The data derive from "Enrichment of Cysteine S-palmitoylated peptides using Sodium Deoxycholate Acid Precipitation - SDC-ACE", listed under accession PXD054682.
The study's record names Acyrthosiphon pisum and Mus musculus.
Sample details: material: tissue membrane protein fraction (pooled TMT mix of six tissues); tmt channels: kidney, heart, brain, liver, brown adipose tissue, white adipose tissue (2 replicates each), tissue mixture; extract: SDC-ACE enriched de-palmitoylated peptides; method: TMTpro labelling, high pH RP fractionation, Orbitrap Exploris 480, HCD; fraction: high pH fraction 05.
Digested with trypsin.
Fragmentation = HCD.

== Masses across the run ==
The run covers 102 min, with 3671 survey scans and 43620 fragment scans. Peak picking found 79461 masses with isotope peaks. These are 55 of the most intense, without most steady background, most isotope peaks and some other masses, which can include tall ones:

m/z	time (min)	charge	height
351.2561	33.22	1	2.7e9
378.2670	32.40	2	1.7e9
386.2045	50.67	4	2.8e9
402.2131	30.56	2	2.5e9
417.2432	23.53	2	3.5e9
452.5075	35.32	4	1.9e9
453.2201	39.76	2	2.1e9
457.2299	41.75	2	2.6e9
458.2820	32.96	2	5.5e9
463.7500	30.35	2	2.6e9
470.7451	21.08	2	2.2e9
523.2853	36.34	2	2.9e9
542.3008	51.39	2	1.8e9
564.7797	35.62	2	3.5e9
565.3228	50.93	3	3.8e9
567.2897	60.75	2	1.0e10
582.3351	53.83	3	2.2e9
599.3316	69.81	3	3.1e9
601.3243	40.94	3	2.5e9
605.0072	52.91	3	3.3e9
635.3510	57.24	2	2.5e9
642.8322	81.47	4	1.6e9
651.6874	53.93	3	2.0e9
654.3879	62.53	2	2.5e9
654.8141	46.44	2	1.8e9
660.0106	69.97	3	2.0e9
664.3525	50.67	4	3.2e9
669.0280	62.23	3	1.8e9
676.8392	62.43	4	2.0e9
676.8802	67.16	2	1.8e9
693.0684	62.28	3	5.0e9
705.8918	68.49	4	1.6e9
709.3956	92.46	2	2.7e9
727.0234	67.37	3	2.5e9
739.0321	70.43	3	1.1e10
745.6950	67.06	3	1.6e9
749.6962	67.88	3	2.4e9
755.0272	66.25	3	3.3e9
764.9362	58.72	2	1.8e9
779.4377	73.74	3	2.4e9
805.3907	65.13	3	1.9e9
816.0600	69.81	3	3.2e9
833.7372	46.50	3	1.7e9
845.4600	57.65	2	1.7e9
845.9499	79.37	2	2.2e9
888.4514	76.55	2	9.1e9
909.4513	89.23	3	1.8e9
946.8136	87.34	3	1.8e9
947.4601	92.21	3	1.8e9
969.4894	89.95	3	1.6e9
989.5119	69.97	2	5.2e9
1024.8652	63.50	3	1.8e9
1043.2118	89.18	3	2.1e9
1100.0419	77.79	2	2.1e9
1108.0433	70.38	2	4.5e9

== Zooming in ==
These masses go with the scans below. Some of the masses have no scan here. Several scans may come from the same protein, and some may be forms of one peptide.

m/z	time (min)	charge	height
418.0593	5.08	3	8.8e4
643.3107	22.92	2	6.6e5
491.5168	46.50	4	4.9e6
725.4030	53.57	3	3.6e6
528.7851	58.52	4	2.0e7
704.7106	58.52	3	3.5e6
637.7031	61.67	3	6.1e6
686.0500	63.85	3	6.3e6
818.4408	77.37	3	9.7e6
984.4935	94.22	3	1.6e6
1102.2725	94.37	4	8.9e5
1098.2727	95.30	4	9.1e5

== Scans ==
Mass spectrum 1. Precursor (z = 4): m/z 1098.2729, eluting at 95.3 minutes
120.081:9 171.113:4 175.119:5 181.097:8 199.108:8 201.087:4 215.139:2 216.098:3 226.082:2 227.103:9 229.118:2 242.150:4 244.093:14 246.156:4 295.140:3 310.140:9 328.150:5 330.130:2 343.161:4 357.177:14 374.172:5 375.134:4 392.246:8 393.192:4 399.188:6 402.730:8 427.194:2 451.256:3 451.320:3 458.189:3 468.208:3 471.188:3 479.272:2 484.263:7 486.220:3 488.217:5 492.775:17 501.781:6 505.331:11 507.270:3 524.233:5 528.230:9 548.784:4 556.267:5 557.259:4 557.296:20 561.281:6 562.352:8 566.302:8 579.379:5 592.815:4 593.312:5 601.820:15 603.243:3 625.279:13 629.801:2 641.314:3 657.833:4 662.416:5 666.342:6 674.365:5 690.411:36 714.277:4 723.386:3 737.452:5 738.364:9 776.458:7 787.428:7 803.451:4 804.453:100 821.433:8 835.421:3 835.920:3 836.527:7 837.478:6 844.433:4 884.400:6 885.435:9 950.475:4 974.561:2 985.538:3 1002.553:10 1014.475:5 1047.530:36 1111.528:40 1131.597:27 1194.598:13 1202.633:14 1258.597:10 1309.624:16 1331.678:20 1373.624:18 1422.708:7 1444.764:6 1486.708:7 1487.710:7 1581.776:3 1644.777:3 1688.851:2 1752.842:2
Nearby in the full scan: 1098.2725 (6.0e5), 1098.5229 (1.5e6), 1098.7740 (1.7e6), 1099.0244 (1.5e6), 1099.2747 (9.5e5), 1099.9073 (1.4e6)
Candidates:
* [+304.2071]-SLGQNPTEAELQDMINEVDADGNGTIDFPEFLTMM[+15.9949]AR - fairly confident, 95%
From: Calmodulin-1 (Calm1, P0DP26)
Marked peaks: 175.12 [y1]; 246.16 [y2]; 393.19 [y3]; 524.23 [y4]; 625.28 [y5]; 738.36 [y6]; 885.44 [y7]; 1014.48 [y8]; 1111.53 [y9]; 556.27 [y9^2+]; 1258.60 [y10]; 629.80 [y10^2+]; 1373.62 [y11]; 1486.71 [y12]; 1644.78 [y14]; 392.25 [b1]; 505.33 [b2]; 562.35 [b3]; 690.41 [b4]; 804.45 [b5]; 1002.55 [b7]; 1131.60 [b8]; 1202.63 [b9]; 1331.68 [b10]; 1444.76 [b11]; 561.28 [y5-64]; 674.37 [y6-64]; 821.43 [y7-64]; 950.48 [y8-64]; 1047.53 [y9-64]; 1194.60 [y10-64]; 1309.62 [y11-64]; 1422.71 [y12-64]; 787.43 [b5-17]; 662.42 [a4]; 776.46 [a5]; 974.56 [a7]; 171.11 [int(LG)]; 181.10 [int(PT-18)]; 199.11 [int(PT)]; 201.09 [int(EA)]; 215.14 [int(TI)]; 216.10 [int(QD-28)]; 227.10 [int(PE)]; 229.12 [int(EV)]; 242.15 [int(LQ)]; 244.09 [int(QD)]; 310.14 [int(PTE-18)]; 328.15 [int(PTE)]; 330.13 [int(EAE)]; 343.16 [int(NEV)]; 357.18 [int(LQD)]; 374.17 [int(FPE)]; 375.13 [int(QDM)]; 399.19 [int(PTEA)]; 458.19 [int(NEVD)]; 486.22 [int(ELQD)]; 488.22 [int(LQDM)]; 528.23 [int(PTEAE)]; 641.31 [int(PTEAEL)]; 120.08 [imm. F]; 1487.71 [y12 M+1]

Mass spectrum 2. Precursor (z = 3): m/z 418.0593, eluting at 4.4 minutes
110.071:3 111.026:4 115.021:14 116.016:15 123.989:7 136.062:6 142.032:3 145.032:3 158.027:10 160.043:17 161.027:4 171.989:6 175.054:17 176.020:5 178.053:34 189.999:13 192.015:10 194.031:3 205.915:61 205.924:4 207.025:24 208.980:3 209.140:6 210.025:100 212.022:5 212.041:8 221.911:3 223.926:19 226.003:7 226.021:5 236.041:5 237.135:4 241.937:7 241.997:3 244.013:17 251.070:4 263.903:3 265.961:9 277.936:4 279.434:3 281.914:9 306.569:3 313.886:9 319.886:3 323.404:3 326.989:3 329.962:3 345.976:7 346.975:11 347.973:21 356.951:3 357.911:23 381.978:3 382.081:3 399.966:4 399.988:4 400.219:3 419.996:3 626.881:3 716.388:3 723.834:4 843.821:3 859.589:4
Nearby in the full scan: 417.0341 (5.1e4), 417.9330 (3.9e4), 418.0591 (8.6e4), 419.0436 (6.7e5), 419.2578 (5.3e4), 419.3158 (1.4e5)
Candidates: unassigned

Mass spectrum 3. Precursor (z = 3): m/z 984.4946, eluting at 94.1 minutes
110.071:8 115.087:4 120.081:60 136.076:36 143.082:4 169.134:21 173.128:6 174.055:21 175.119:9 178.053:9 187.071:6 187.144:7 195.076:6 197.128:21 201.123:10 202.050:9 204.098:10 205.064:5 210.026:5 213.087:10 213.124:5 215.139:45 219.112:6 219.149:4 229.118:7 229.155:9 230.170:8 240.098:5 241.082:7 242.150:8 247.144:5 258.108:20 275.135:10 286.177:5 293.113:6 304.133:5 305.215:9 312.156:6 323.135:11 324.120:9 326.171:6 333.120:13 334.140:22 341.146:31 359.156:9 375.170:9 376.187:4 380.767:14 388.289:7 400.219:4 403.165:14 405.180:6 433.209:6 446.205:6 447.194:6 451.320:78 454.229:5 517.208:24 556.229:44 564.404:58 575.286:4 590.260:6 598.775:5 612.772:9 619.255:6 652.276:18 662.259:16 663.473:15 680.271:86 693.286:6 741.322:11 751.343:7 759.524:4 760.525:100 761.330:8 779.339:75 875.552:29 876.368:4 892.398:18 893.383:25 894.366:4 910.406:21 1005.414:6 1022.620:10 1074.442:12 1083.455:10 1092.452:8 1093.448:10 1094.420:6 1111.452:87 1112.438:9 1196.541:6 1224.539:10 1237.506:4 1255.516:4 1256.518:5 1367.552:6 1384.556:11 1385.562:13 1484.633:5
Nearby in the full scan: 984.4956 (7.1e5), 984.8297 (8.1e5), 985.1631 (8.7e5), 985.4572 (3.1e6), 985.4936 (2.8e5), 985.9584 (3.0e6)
Candidates:
* TVGM[+15.9949]VAGDEESYEVFADLFDPVIK[+304.2071] - confident, 99%
From: Creatine kinase S-type, mitochondrial (Ckmt2, Q6P8J7)
Marked peaks: 451.32 [y1]; 564.40 [y2]; 663.47 [y3]; 760.53 [y4]; 380.77 [y4^2+]; 875.55 [y5]; 1022.62 [y6]; 201.12 [b2]; 405.18 [b4]; 575.29 [b6]; 1005.41 [b10]; 1092.45 [b11]; 1255.52 [b12]; 1384.56 [b13]; 1074.44 [b11-18]; 1237.51 [b12-18]; 173.13 [a2]; 304.13 [int(VGM[+15.9949])]; 312.16 [int(DPV)]; 334.14 [int(FAD)]; 375.17 [int(GM[+15.9949]VA)]; 376.19 [int(EVF)]; 433.21 [int(VFAD)]; 120.08 [imm. F]; 136.08 [imm. Y]; 305.22 [tag ion]; 1093.45 [b11 M+1]; 1256.52 [b12 M+1]; 1385.56 [b13 M+1]

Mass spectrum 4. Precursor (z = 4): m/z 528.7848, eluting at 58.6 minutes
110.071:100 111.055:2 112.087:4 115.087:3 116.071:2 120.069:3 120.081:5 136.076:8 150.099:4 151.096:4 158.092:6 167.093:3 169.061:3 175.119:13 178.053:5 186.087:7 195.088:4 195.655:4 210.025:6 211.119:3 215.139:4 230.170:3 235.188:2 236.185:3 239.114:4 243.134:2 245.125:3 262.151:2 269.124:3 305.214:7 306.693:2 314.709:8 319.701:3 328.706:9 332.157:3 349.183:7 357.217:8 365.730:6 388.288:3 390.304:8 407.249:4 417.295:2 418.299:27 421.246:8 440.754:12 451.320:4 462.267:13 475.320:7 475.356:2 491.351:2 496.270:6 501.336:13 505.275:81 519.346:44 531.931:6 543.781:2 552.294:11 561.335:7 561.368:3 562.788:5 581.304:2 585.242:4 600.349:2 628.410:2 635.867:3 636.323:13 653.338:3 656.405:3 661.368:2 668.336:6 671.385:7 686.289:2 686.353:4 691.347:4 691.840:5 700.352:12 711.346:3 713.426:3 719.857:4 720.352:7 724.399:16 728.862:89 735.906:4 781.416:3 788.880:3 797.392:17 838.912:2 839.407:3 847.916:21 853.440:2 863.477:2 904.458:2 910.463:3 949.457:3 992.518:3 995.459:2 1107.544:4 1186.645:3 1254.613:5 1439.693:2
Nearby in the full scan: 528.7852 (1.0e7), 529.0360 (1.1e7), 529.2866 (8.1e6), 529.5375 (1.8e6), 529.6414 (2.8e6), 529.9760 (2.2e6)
Candidates:
* [+304.2071]-ITHGQFDERYVLSSR - confident, 99%
From: Creatine kinase S-type, mitochondrial (Ckmt2, Q6P8J7)
Marked peaks: 175.12 [y1]; 262.15 [y2]; 349.18 [y3]; 462.27 [y4]; 561.34 [y5]; 724.40 [y6]; 440.75 [y7^2+]; 505.28 [y8^2+]; 562.79 [y9^2+]; 636.32 [y10^2+]; 700.35 [y11^2+]; 728.86 [y12^2+]; 797.39 [y13^2+]; 531.93 [y13^3+]; 847.92 [y14^2+]; 418.30 [b1]; 519.35 [b2]; 656.41 [b3]; 328.71 [b3^2+]; 713.43 [b4]; 357.22 [b4^2+]; 421.25 [b5^2+]; 552.29 [b7^2+]; 158.09 [y1-17]; 245.13 [y2-17]; 332.16 [y3-17]; 863.48 [y7-17]; 992.52 [y8-17]; 496.27 [y8-18^2+]; 1107.54 [y9-17]; 1254.61 [y10-17]; 691.35 [y11-18^2+]; 691.84 [y11-17^2+]; 1439.69 [y12-17]; 719.86 [y12-18^2+]; 720.35 [y12-17^2+]; 788.88 [y13-17^2+]; 838.91 [y14-18^2+]; 839.41 [y14-17^2+]; 501.34 [b2-18]; 319.70 [b3-18^2+]; 543.78 [b7-17^2+]; 686.35 [b9-17^2+]; 390.30 [a1]; 491.35 [a2]; 628.41 [a3]; 167.09 [int(HG-28)]; 186.09 [int(GQ)]; 195.09 [int(HG)]; 211.12 [int(TH-28)]; 239.11 [int(TH)]; 110.07 [imm. H]; 112.09 [imm. R-17]; 120.08 [imm. F]; 136.08 [imm. Y]; 305.21 [tag ion]

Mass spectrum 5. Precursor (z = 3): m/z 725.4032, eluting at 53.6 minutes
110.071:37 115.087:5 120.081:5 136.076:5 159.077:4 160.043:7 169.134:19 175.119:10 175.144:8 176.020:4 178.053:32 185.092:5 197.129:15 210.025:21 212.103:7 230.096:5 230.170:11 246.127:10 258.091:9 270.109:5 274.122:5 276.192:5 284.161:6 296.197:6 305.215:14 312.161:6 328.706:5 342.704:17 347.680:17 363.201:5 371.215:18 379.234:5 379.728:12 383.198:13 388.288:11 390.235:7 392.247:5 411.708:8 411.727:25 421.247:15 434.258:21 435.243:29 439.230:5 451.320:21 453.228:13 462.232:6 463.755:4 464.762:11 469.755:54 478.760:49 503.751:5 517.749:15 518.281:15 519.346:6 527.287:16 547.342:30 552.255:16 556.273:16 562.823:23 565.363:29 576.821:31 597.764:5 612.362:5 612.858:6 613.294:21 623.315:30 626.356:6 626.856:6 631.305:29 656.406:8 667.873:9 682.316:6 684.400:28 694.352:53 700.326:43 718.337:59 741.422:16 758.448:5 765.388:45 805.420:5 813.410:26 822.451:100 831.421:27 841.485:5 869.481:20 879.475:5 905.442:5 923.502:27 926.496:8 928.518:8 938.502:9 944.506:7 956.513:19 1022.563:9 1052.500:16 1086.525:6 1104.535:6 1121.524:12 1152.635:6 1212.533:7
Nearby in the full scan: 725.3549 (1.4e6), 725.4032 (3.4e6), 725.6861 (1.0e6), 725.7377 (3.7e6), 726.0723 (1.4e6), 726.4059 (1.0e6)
Candidates:
* [+304.2071]-ELHGQSPVVTPC[+57.0215]NK[+304.2071] - confident, 99%
From: Cleavage and polyadenylation specificity factor subunit 6 (Cpsf6, Q6NVF9)
Marked peaks: 451.32 [y1]; 565.36 [y2]; 363.20 [y3^2+]; 822.45 [y4]; 411.73 [y4^2+]; 923.50 [y5]; 1022.56 [y6]; 434.26 [b1]; 547.34 [b2]; 684.40 [b3]; 342.70 [b3^2+]; 741.42 [b4]; 371.22 [b4^2+]; 869.48 [b5]; 435.24 [b5^2+]; 956.51 [b6]; 478.76 [b6^2+]; 527.29 [b7^2+]; 1152.64 [b8]; 576.82 [b8^2+]; 626.36 [b9^2+]; 805.42 [b12^2+]; 938.50 [b6-18]; 469.76 [b6-18^2+]; 518.28 [b7-18^2+]; 667.87 [b10-18^2+]; 519.35 [a2]; 656.41 [a3]; 841.49 [a5]; 928.52 [a6]; 169.13 [int(PV-28)]; 185.09 [int(SP)]; 197.13 [int(PV)]; 230.10 [int(PC[+57.0215]-28)]; 258.09 [int(PC[+57.0215])]; 284.16 [int(SPV)]; 296.20 [int(PVV)]; 110.07 [imm. H]; 305.22 [tag ion]; 626.86 [b9^2+ M+1]

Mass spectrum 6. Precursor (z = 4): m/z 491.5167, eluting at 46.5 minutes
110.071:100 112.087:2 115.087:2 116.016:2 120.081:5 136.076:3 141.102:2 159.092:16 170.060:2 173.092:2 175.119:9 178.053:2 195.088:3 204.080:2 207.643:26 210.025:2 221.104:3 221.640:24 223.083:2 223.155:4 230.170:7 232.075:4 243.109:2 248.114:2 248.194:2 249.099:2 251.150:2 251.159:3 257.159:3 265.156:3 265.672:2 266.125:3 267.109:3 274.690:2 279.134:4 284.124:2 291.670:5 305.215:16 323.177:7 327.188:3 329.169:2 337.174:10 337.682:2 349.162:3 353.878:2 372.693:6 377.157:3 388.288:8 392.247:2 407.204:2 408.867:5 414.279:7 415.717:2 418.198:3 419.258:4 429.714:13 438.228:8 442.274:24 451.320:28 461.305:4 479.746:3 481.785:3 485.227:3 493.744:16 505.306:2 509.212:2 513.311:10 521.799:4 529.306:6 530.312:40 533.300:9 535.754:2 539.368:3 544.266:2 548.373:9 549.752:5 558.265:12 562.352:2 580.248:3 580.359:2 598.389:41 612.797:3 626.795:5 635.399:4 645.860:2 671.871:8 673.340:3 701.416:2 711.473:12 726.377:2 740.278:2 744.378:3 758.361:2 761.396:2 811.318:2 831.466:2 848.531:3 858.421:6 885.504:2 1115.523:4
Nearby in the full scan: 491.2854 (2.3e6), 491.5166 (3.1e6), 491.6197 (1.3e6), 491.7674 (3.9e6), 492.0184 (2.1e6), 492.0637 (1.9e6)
Candidates:
* [+304.2071]-HAC[+57.0215]ANQEHIFK[+304.2071] - confident, 99%
From: Agrin (Agrn, A2ASQ1)
Marked peaks: 451.32 [y1]; 598.39 [y2]; 711.47 [y3]; 848.53 [y4]; 645.86 [y8^2+]; 761.40 [y10^2+]; 442.27 [b1]; 221.64 [b1^2+]; 513.31 [b2]; 257.16 [b2^2+]; 673.34 [b3]; 337.17 [b3^2+]; 744.38 [b4]; 372.69 [b4^2+]; 858.42 [b5]; 429.71 [b5^2+]; 493.74 [b6^2+]; 1115.52 [b7]; 558.27 [b7^2+]; 626.80 [b8^2+]; 418.20 [b8^3+]; 485.23 [b6-17^2+]; 549.75 [b7-17^2+]; 414.28 [a1]; 204.08 [int(AC[+57.0215]-28)]; 223.16 [int(HI-28)]; 232.08 [int(AC[+57.0215])]; 243.11 [int(NQ)]; 249.10 [int(EH-18)]; 251.15 [int(HI)]; 267.11 [int(EH)]; 509.21 [int(NQEH)]; 110.07 [imm. H]; 120.08 [imm. F]; 305.22 [tag ion]

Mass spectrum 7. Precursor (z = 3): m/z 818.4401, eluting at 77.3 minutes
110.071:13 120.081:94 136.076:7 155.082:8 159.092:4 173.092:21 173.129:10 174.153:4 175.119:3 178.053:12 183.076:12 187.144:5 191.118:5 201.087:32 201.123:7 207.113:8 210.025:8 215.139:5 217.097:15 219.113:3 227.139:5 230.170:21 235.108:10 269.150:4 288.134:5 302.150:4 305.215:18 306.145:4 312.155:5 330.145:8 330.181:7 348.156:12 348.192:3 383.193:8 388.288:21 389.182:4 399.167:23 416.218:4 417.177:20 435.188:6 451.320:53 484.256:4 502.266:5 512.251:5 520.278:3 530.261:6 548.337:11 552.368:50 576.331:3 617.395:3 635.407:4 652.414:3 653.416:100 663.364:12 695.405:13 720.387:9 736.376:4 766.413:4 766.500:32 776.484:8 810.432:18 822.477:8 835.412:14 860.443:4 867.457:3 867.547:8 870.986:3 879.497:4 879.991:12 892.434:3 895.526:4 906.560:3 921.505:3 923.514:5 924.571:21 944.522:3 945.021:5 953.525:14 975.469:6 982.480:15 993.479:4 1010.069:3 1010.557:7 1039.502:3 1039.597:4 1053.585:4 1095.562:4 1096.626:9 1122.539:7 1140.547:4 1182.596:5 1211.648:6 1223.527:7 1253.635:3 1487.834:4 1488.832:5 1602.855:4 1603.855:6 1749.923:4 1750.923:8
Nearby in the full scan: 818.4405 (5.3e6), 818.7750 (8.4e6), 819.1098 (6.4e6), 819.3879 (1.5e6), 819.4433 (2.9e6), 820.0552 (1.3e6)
Candidates:
* EAFSLFDK[+304.2071]DGDGTITTK[+304.2071] - confident, 99%
From: Calmodulin-1 (Calm1, P0DP26)
Marked peaks: 451.32 [y1]; 552.37 [y2]; 653.42 [y3]; 766.50 [y4]; 867.55 [y5]; 924.57 [y6]; 1039.60 [y7]; 1096.63 [y8]; 1211.65 [y9]; 822.48 [y10^2+]; 879.99 [y11^2+]; 953.53 [y12^2+]; 1010.07 [y13^2+]; 1053.59 [y14^2+]; 201.09 [b2]; 348.16 [b3]; 435.19 [b4]; 635.41 [y3-18]; 906.56 [y6-18]; 870.99 [y11-18^2+]; 944.52 [y12-18^2+]; 945.02 [y12-17^2+]; 183.08 [b2-18]; 330.15 [b3-18]; 417.18 [b4-18]; 530.26 [b5-18]; 835.41 [b13-18^2+]; 892.43 [b14-17^2+]; 993.48 [b16-17^2+]; 173.09 [a2]; 173.13 [int(SL-28)]; 187.14 [int(TI-28)]; 191.12 [int(AF-28)]; 201.12 [int(SL)]; 207.11 [int(FS-28)]; 215.14 [int(TI)]; 217.10 [int(FS-18)]; 219.11 [int(AF)]; 235.11 [int(FS)]; 288.13 [int(AFS-18)]; 306.15 [int(AFS)]; 330.18 [int(FSL-18)]; 348.19 [int(FSL)]; 548.34 [int(DK[+304.2071])]; 663.36 [int(DK[+304.2071]D)]; 695.41 [int(FDK[+304.2071])]; 720.39 [int(DK[+304.2071]DG)]; 810.43 [int(FDK[+304.2071]D)]; 120.08 [imm. F]; 305.22 [tag ion]

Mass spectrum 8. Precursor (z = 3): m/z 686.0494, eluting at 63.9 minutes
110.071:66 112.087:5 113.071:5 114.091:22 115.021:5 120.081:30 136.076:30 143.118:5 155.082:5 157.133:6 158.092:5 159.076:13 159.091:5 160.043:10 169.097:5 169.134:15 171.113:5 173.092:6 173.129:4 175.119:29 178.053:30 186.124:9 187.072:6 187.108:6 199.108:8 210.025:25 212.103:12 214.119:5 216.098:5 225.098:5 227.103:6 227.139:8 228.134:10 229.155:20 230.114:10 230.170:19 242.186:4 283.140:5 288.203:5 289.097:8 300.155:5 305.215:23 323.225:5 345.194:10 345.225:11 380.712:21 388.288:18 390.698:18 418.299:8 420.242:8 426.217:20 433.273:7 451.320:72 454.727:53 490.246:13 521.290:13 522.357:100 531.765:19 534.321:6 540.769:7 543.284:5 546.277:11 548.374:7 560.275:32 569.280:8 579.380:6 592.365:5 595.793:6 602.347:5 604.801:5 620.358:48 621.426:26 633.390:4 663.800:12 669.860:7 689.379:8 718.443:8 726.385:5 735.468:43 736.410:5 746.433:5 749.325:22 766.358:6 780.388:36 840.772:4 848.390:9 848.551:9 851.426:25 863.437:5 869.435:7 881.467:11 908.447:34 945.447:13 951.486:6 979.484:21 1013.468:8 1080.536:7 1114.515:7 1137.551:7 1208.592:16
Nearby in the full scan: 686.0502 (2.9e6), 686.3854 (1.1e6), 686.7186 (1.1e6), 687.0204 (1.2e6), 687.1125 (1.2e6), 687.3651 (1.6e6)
Candidates:
* [+304.2071]-DTVC[+57.0215]AGATGAINVAK[+304.2071] - confident, 99%
From: Perilipin-4 (Plin4, O88492)
Marked peaks: 451.32 [y1]; 522.36 [y2]; 621.43 [y3]; 735.47 [y4]; 848.55 [y5]; 420.24 [b1]; 521.29 [b2]; 620.36 [b3]; 780.39 [b4]; 851.43 [b5]; 908.45 [b6]; 979.48 [b7]; 1080.54 [b8]; 1137.55 [b9]; 1208.59 [b10]; 718.44 [y4-17]; 602.35 [b3-18]; 592.37 [a3]; 951.49 [a7]; 212.10 [int(GAT-18)]; 230.11 [int(GAT)]; 289.10 [int(C[+57.0215]AG)]; 305.22 [tag ion]

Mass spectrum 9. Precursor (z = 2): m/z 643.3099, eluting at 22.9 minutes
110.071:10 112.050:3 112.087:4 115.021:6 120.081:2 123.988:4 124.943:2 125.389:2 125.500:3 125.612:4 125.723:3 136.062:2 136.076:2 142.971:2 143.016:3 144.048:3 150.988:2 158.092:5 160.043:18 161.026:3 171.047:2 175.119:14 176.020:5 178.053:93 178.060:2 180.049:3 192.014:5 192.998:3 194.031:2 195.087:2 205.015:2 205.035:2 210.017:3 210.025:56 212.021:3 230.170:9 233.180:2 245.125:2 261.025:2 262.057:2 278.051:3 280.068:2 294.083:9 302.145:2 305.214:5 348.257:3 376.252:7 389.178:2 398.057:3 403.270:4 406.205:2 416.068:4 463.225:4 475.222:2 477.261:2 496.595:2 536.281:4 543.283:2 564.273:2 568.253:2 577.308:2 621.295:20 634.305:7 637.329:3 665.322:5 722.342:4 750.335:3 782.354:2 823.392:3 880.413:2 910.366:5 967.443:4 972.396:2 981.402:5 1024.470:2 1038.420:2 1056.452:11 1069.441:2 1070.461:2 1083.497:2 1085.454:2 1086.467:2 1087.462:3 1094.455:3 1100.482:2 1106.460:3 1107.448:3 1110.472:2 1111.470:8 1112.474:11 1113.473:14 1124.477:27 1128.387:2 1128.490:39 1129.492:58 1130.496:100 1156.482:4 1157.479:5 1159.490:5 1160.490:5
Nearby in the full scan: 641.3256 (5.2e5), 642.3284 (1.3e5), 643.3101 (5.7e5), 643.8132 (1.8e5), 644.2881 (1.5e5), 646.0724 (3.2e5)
Candidates:
* [+304.2071]-AC[+57.0215]EGTGSGSR - fairly confident, 90%
From: Receptor tyrosine-protein kinase erbB-3 (Erbb3, Q61526)
Marked peaks: 175.12 [y1]; 406.21 [y4]; 463.23 [y5]; 564.27 [y6]; 621.30 [y7]; 750.34 [y8]; 910.37 [y9]; 376.25 [b1]; 536.28 [b2]; 665.32 [b3]; 722.34 [b4]; 823.39 [b5]; 880.41 [b6]; 967.44 [b7]; 1024.47 [b8]; 158.09 [y1-17]; 245.13 [y2-17]; 302.15 [y3-17]; 389.18 [y4-17]; 348.26 [a1]; 637.33 [a3]; 634.31 [precursor-18^2+]; 112.09 [imm. R-17]; 305.21 [tag ion]

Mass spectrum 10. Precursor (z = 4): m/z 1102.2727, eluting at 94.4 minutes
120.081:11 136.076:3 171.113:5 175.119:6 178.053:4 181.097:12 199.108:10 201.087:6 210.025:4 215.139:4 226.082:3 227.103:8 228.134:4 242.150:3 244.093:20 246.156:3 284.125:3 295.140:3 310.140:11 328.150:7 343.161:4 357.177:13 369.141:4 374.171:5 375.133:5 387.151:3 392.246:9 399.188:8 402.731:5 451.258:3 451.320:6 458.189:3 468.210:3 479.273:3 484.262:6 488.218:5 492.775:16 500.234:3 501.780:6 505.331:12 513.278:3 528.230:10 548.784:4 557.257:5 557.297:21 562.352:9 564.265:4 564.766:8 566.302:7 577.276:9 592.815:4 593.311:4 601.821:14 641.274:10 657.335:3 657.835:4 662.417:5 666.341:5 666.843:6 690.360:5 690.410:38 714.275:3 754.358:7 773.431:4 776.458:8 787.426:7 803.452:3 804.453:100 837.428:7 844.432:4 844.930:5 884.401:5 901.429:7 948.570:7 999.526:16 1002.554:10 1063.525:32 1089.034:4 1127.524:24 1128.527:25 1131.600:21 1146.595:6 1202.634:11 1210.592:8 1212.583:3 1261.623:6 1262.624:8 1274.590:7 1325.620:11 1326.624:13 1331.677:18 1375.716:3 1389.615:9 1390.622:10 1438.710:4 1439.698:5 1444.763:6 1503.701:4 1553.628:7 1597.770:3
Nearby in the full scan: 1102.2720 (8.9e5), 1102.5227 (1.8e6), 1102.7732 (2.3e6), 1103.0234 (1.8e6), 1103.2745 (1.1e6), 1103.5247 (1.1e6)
Relative to scan 1, the neutral mass is about 16.00 Da heavier. Shared peaks include scan 1's b5, b7, b8, b9, b10, b11, y1 and y2. Shifted by that mass, divided by the ion's charge: scan 1's y5 to 641.27, y6 to 754.36, y7 to 901.43, y9 to 1127.52, y9^2+ to 564.27.
Candidates:
* [+304.2071]-SLGQNPTEAELQDMINEVDADGNGTIDFPEFLTM[+15.9949]M[+15.9949]AR - confident, 99%
From: Calmodulin-1 (Calm1, P0DP26)
Marked peaks: 175.12 [y1]; 246.16 [y2]; 641.27 [y5]; 754.36 [y6]; 901.43 [y7]; 1127.52 [y9]; 564.27 [y9^2+]; 1274.59 [y10]; 1389.62 [y11]; 392.25 [b1]; 505.33 [b2]; 562.35 [b3]; 690.41 [b4]; 804.45 [b5]; 1002.55 [b7]; 1131.60 [b8]; 1202.63 [b9]; 1331.68 [b10]; 1444.76 [b11]; 577.28 [y5-64]; 690.36 [y6-64]; 837.43 [y7-64]; 884.40 [y7-17]; 1063.53 [y9-64]; 1210.59 [y10-64]; 1325.62 [y11-64]; 1438.71 [y12-64]; 787.43 [b5-17]; 662.42 [a4]; 776.46 [a5]; 244.09 [int(ADG)]; 310.14 [int(PTE-18)]; 328.15 [int(PTE)]; 343.16 [int(NEV)]; 357.18 [int(LQD)]; 374.17 [int(FPE)]; 375.13 [int(QDM)]; 399.19 [int(PTEA)]; 458.19 [int(NEVD)]; 488.22 [int(LQDM)]; 528.23 [int(PTEAE)]; 120.08 [imm. F]; 1128.53 [y9 M+1]; 1326.62 [y11-64 M+1]; 1390.62 [y11 M+1]

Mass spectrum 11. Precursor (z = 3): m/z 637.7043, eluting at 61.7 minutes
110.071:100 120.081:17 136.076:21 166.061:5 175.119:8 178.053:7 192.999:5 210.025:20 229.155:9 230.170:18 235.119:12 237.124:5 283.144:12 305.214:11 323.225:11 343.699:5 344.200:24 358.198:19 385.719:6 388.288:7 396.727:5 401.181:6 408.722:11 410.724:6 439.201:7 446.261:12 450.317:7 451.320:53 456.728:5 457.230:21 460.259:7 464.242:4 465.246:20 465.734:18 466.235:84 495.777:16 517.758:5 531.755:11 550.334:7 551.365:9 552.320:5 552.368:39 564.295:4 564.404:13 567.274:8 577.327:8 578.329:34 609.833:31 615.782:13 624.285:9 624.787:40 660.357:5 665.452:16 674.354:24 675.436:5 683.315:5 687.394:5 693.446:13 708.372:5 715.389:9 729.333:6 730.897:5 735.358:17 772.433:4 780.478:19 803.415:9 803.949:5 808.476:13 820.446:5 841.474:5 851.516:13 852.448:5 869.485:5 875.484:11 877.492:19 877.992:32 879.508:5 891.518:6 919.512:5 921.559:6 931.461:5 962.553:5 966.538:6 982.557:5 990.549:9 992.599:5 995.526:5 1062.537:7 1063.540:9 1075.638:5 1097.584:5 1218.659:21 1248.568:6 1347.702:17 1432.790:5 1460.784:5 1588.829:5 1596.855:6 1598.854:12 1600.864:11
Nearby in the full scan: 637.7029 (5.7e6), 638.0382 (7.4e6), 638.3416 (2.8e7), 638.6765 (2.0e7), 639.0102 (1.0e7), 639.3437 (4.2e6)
Candidates:
* [+304.2071]-RAC[+57.0215]QVALDEIK[+304.2071] - confident, 99%
From: Brefeldin A-inhibited guanine nucleotide-exchange protein 2 (Arfgef2, A2A5R2)
Marked peaks: 451.32 [y1]; 564.40 [y2]; 693.45 [y3]; 808.48 [y4]; 921.56 [y5]; 992.60 [y6]; 820.45 [b4]; 410.72 [b4^2+]; 919.51 [b5]; 460.26 [b5^2+]; 990.55 [b6]; 495.78 [b6^2+]; 552.32 [b7^2+]; 1218.66 [b8]; 609.83 [b8^2+]; 1347.70 [b9]; 674.35 [b9^2+]; 1460.78 [b10]; 730.90 [b10^2+]; 675.44 [y3-18]; 1432.79 [y10-18]; 803.42 [b4-17]; 891.52 [a5]; 962.55 [a6]; 305.21 [tag ion]

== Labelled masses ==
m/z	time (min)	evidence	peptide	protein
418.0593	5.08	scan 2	unknown	-
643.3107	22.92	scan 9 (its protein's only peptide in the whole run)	[+304.2071]-AC[+57.0215]EGTGSGSR	Erbb3 (rests on one peptide)
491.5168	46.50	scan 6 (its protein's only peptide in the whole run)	[+304.2071]-HAC[+57.0215]ANQEHIFK[+304.2071]	Agrn (rests on one peptide)
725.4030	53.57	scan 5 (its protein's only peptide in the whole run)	[+304.2071]-ELHGQSPVVTPC[+57.0215]NK[+304.2071]	Cpsf6 (rests on one peptide)
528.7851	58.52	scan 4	[+304.2071]-ITHGQFDERYVLSSR	Ckmt2
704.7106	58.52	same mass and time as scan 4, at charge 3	[+304.2071]-ITHGQFDERYVLSSR	Ckmt2
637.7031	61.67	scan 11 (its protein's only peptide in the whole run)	[+304.2071]-RAC[+57.0215]QVALDEIK[+304.2071]	Arfgef2 (rests on one peptide)
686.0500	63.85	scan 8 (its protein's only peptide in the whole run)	[+304.2071]-DTVC[+57.0215]AGATGAINVAK[+304.2071]	Plin4 (rests on one peptide)
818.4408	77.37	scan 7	EAFSLFDK[+304.2071]DGDGTITTK[+304.2071]	Calm1
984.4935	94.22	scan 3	TVGM[+15.9949]VAGDEESYEVFADLFDPVIK[+304.2071]	Ckmt2
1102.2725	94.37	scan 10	[+304.2071]-SLGQNPTEAELQDMINEVDADGNGTIDFPEFLTM[+15.9949]M[+15.9949]AR	Calm1
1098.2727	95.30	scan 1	[+304.2071]-SLGQNPTEAELQDMINEVDADGNGTIDFPEFLTMM[+15.9949]AR	Calm1

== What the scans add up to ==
- Scans 1, 7 and 10: 2 peptides of Calmodulin-1 (Calm1, P0DP26). These scans cover residues 15-31 and 39-75 of its 149 residues.
- Scans 3 and 4: 2 peptides of Creatine kinase S-type, mitochondrial (Ckmt2, Q6P8J7). These scans cover residues 105-128 and 150-164 of its 419 residues.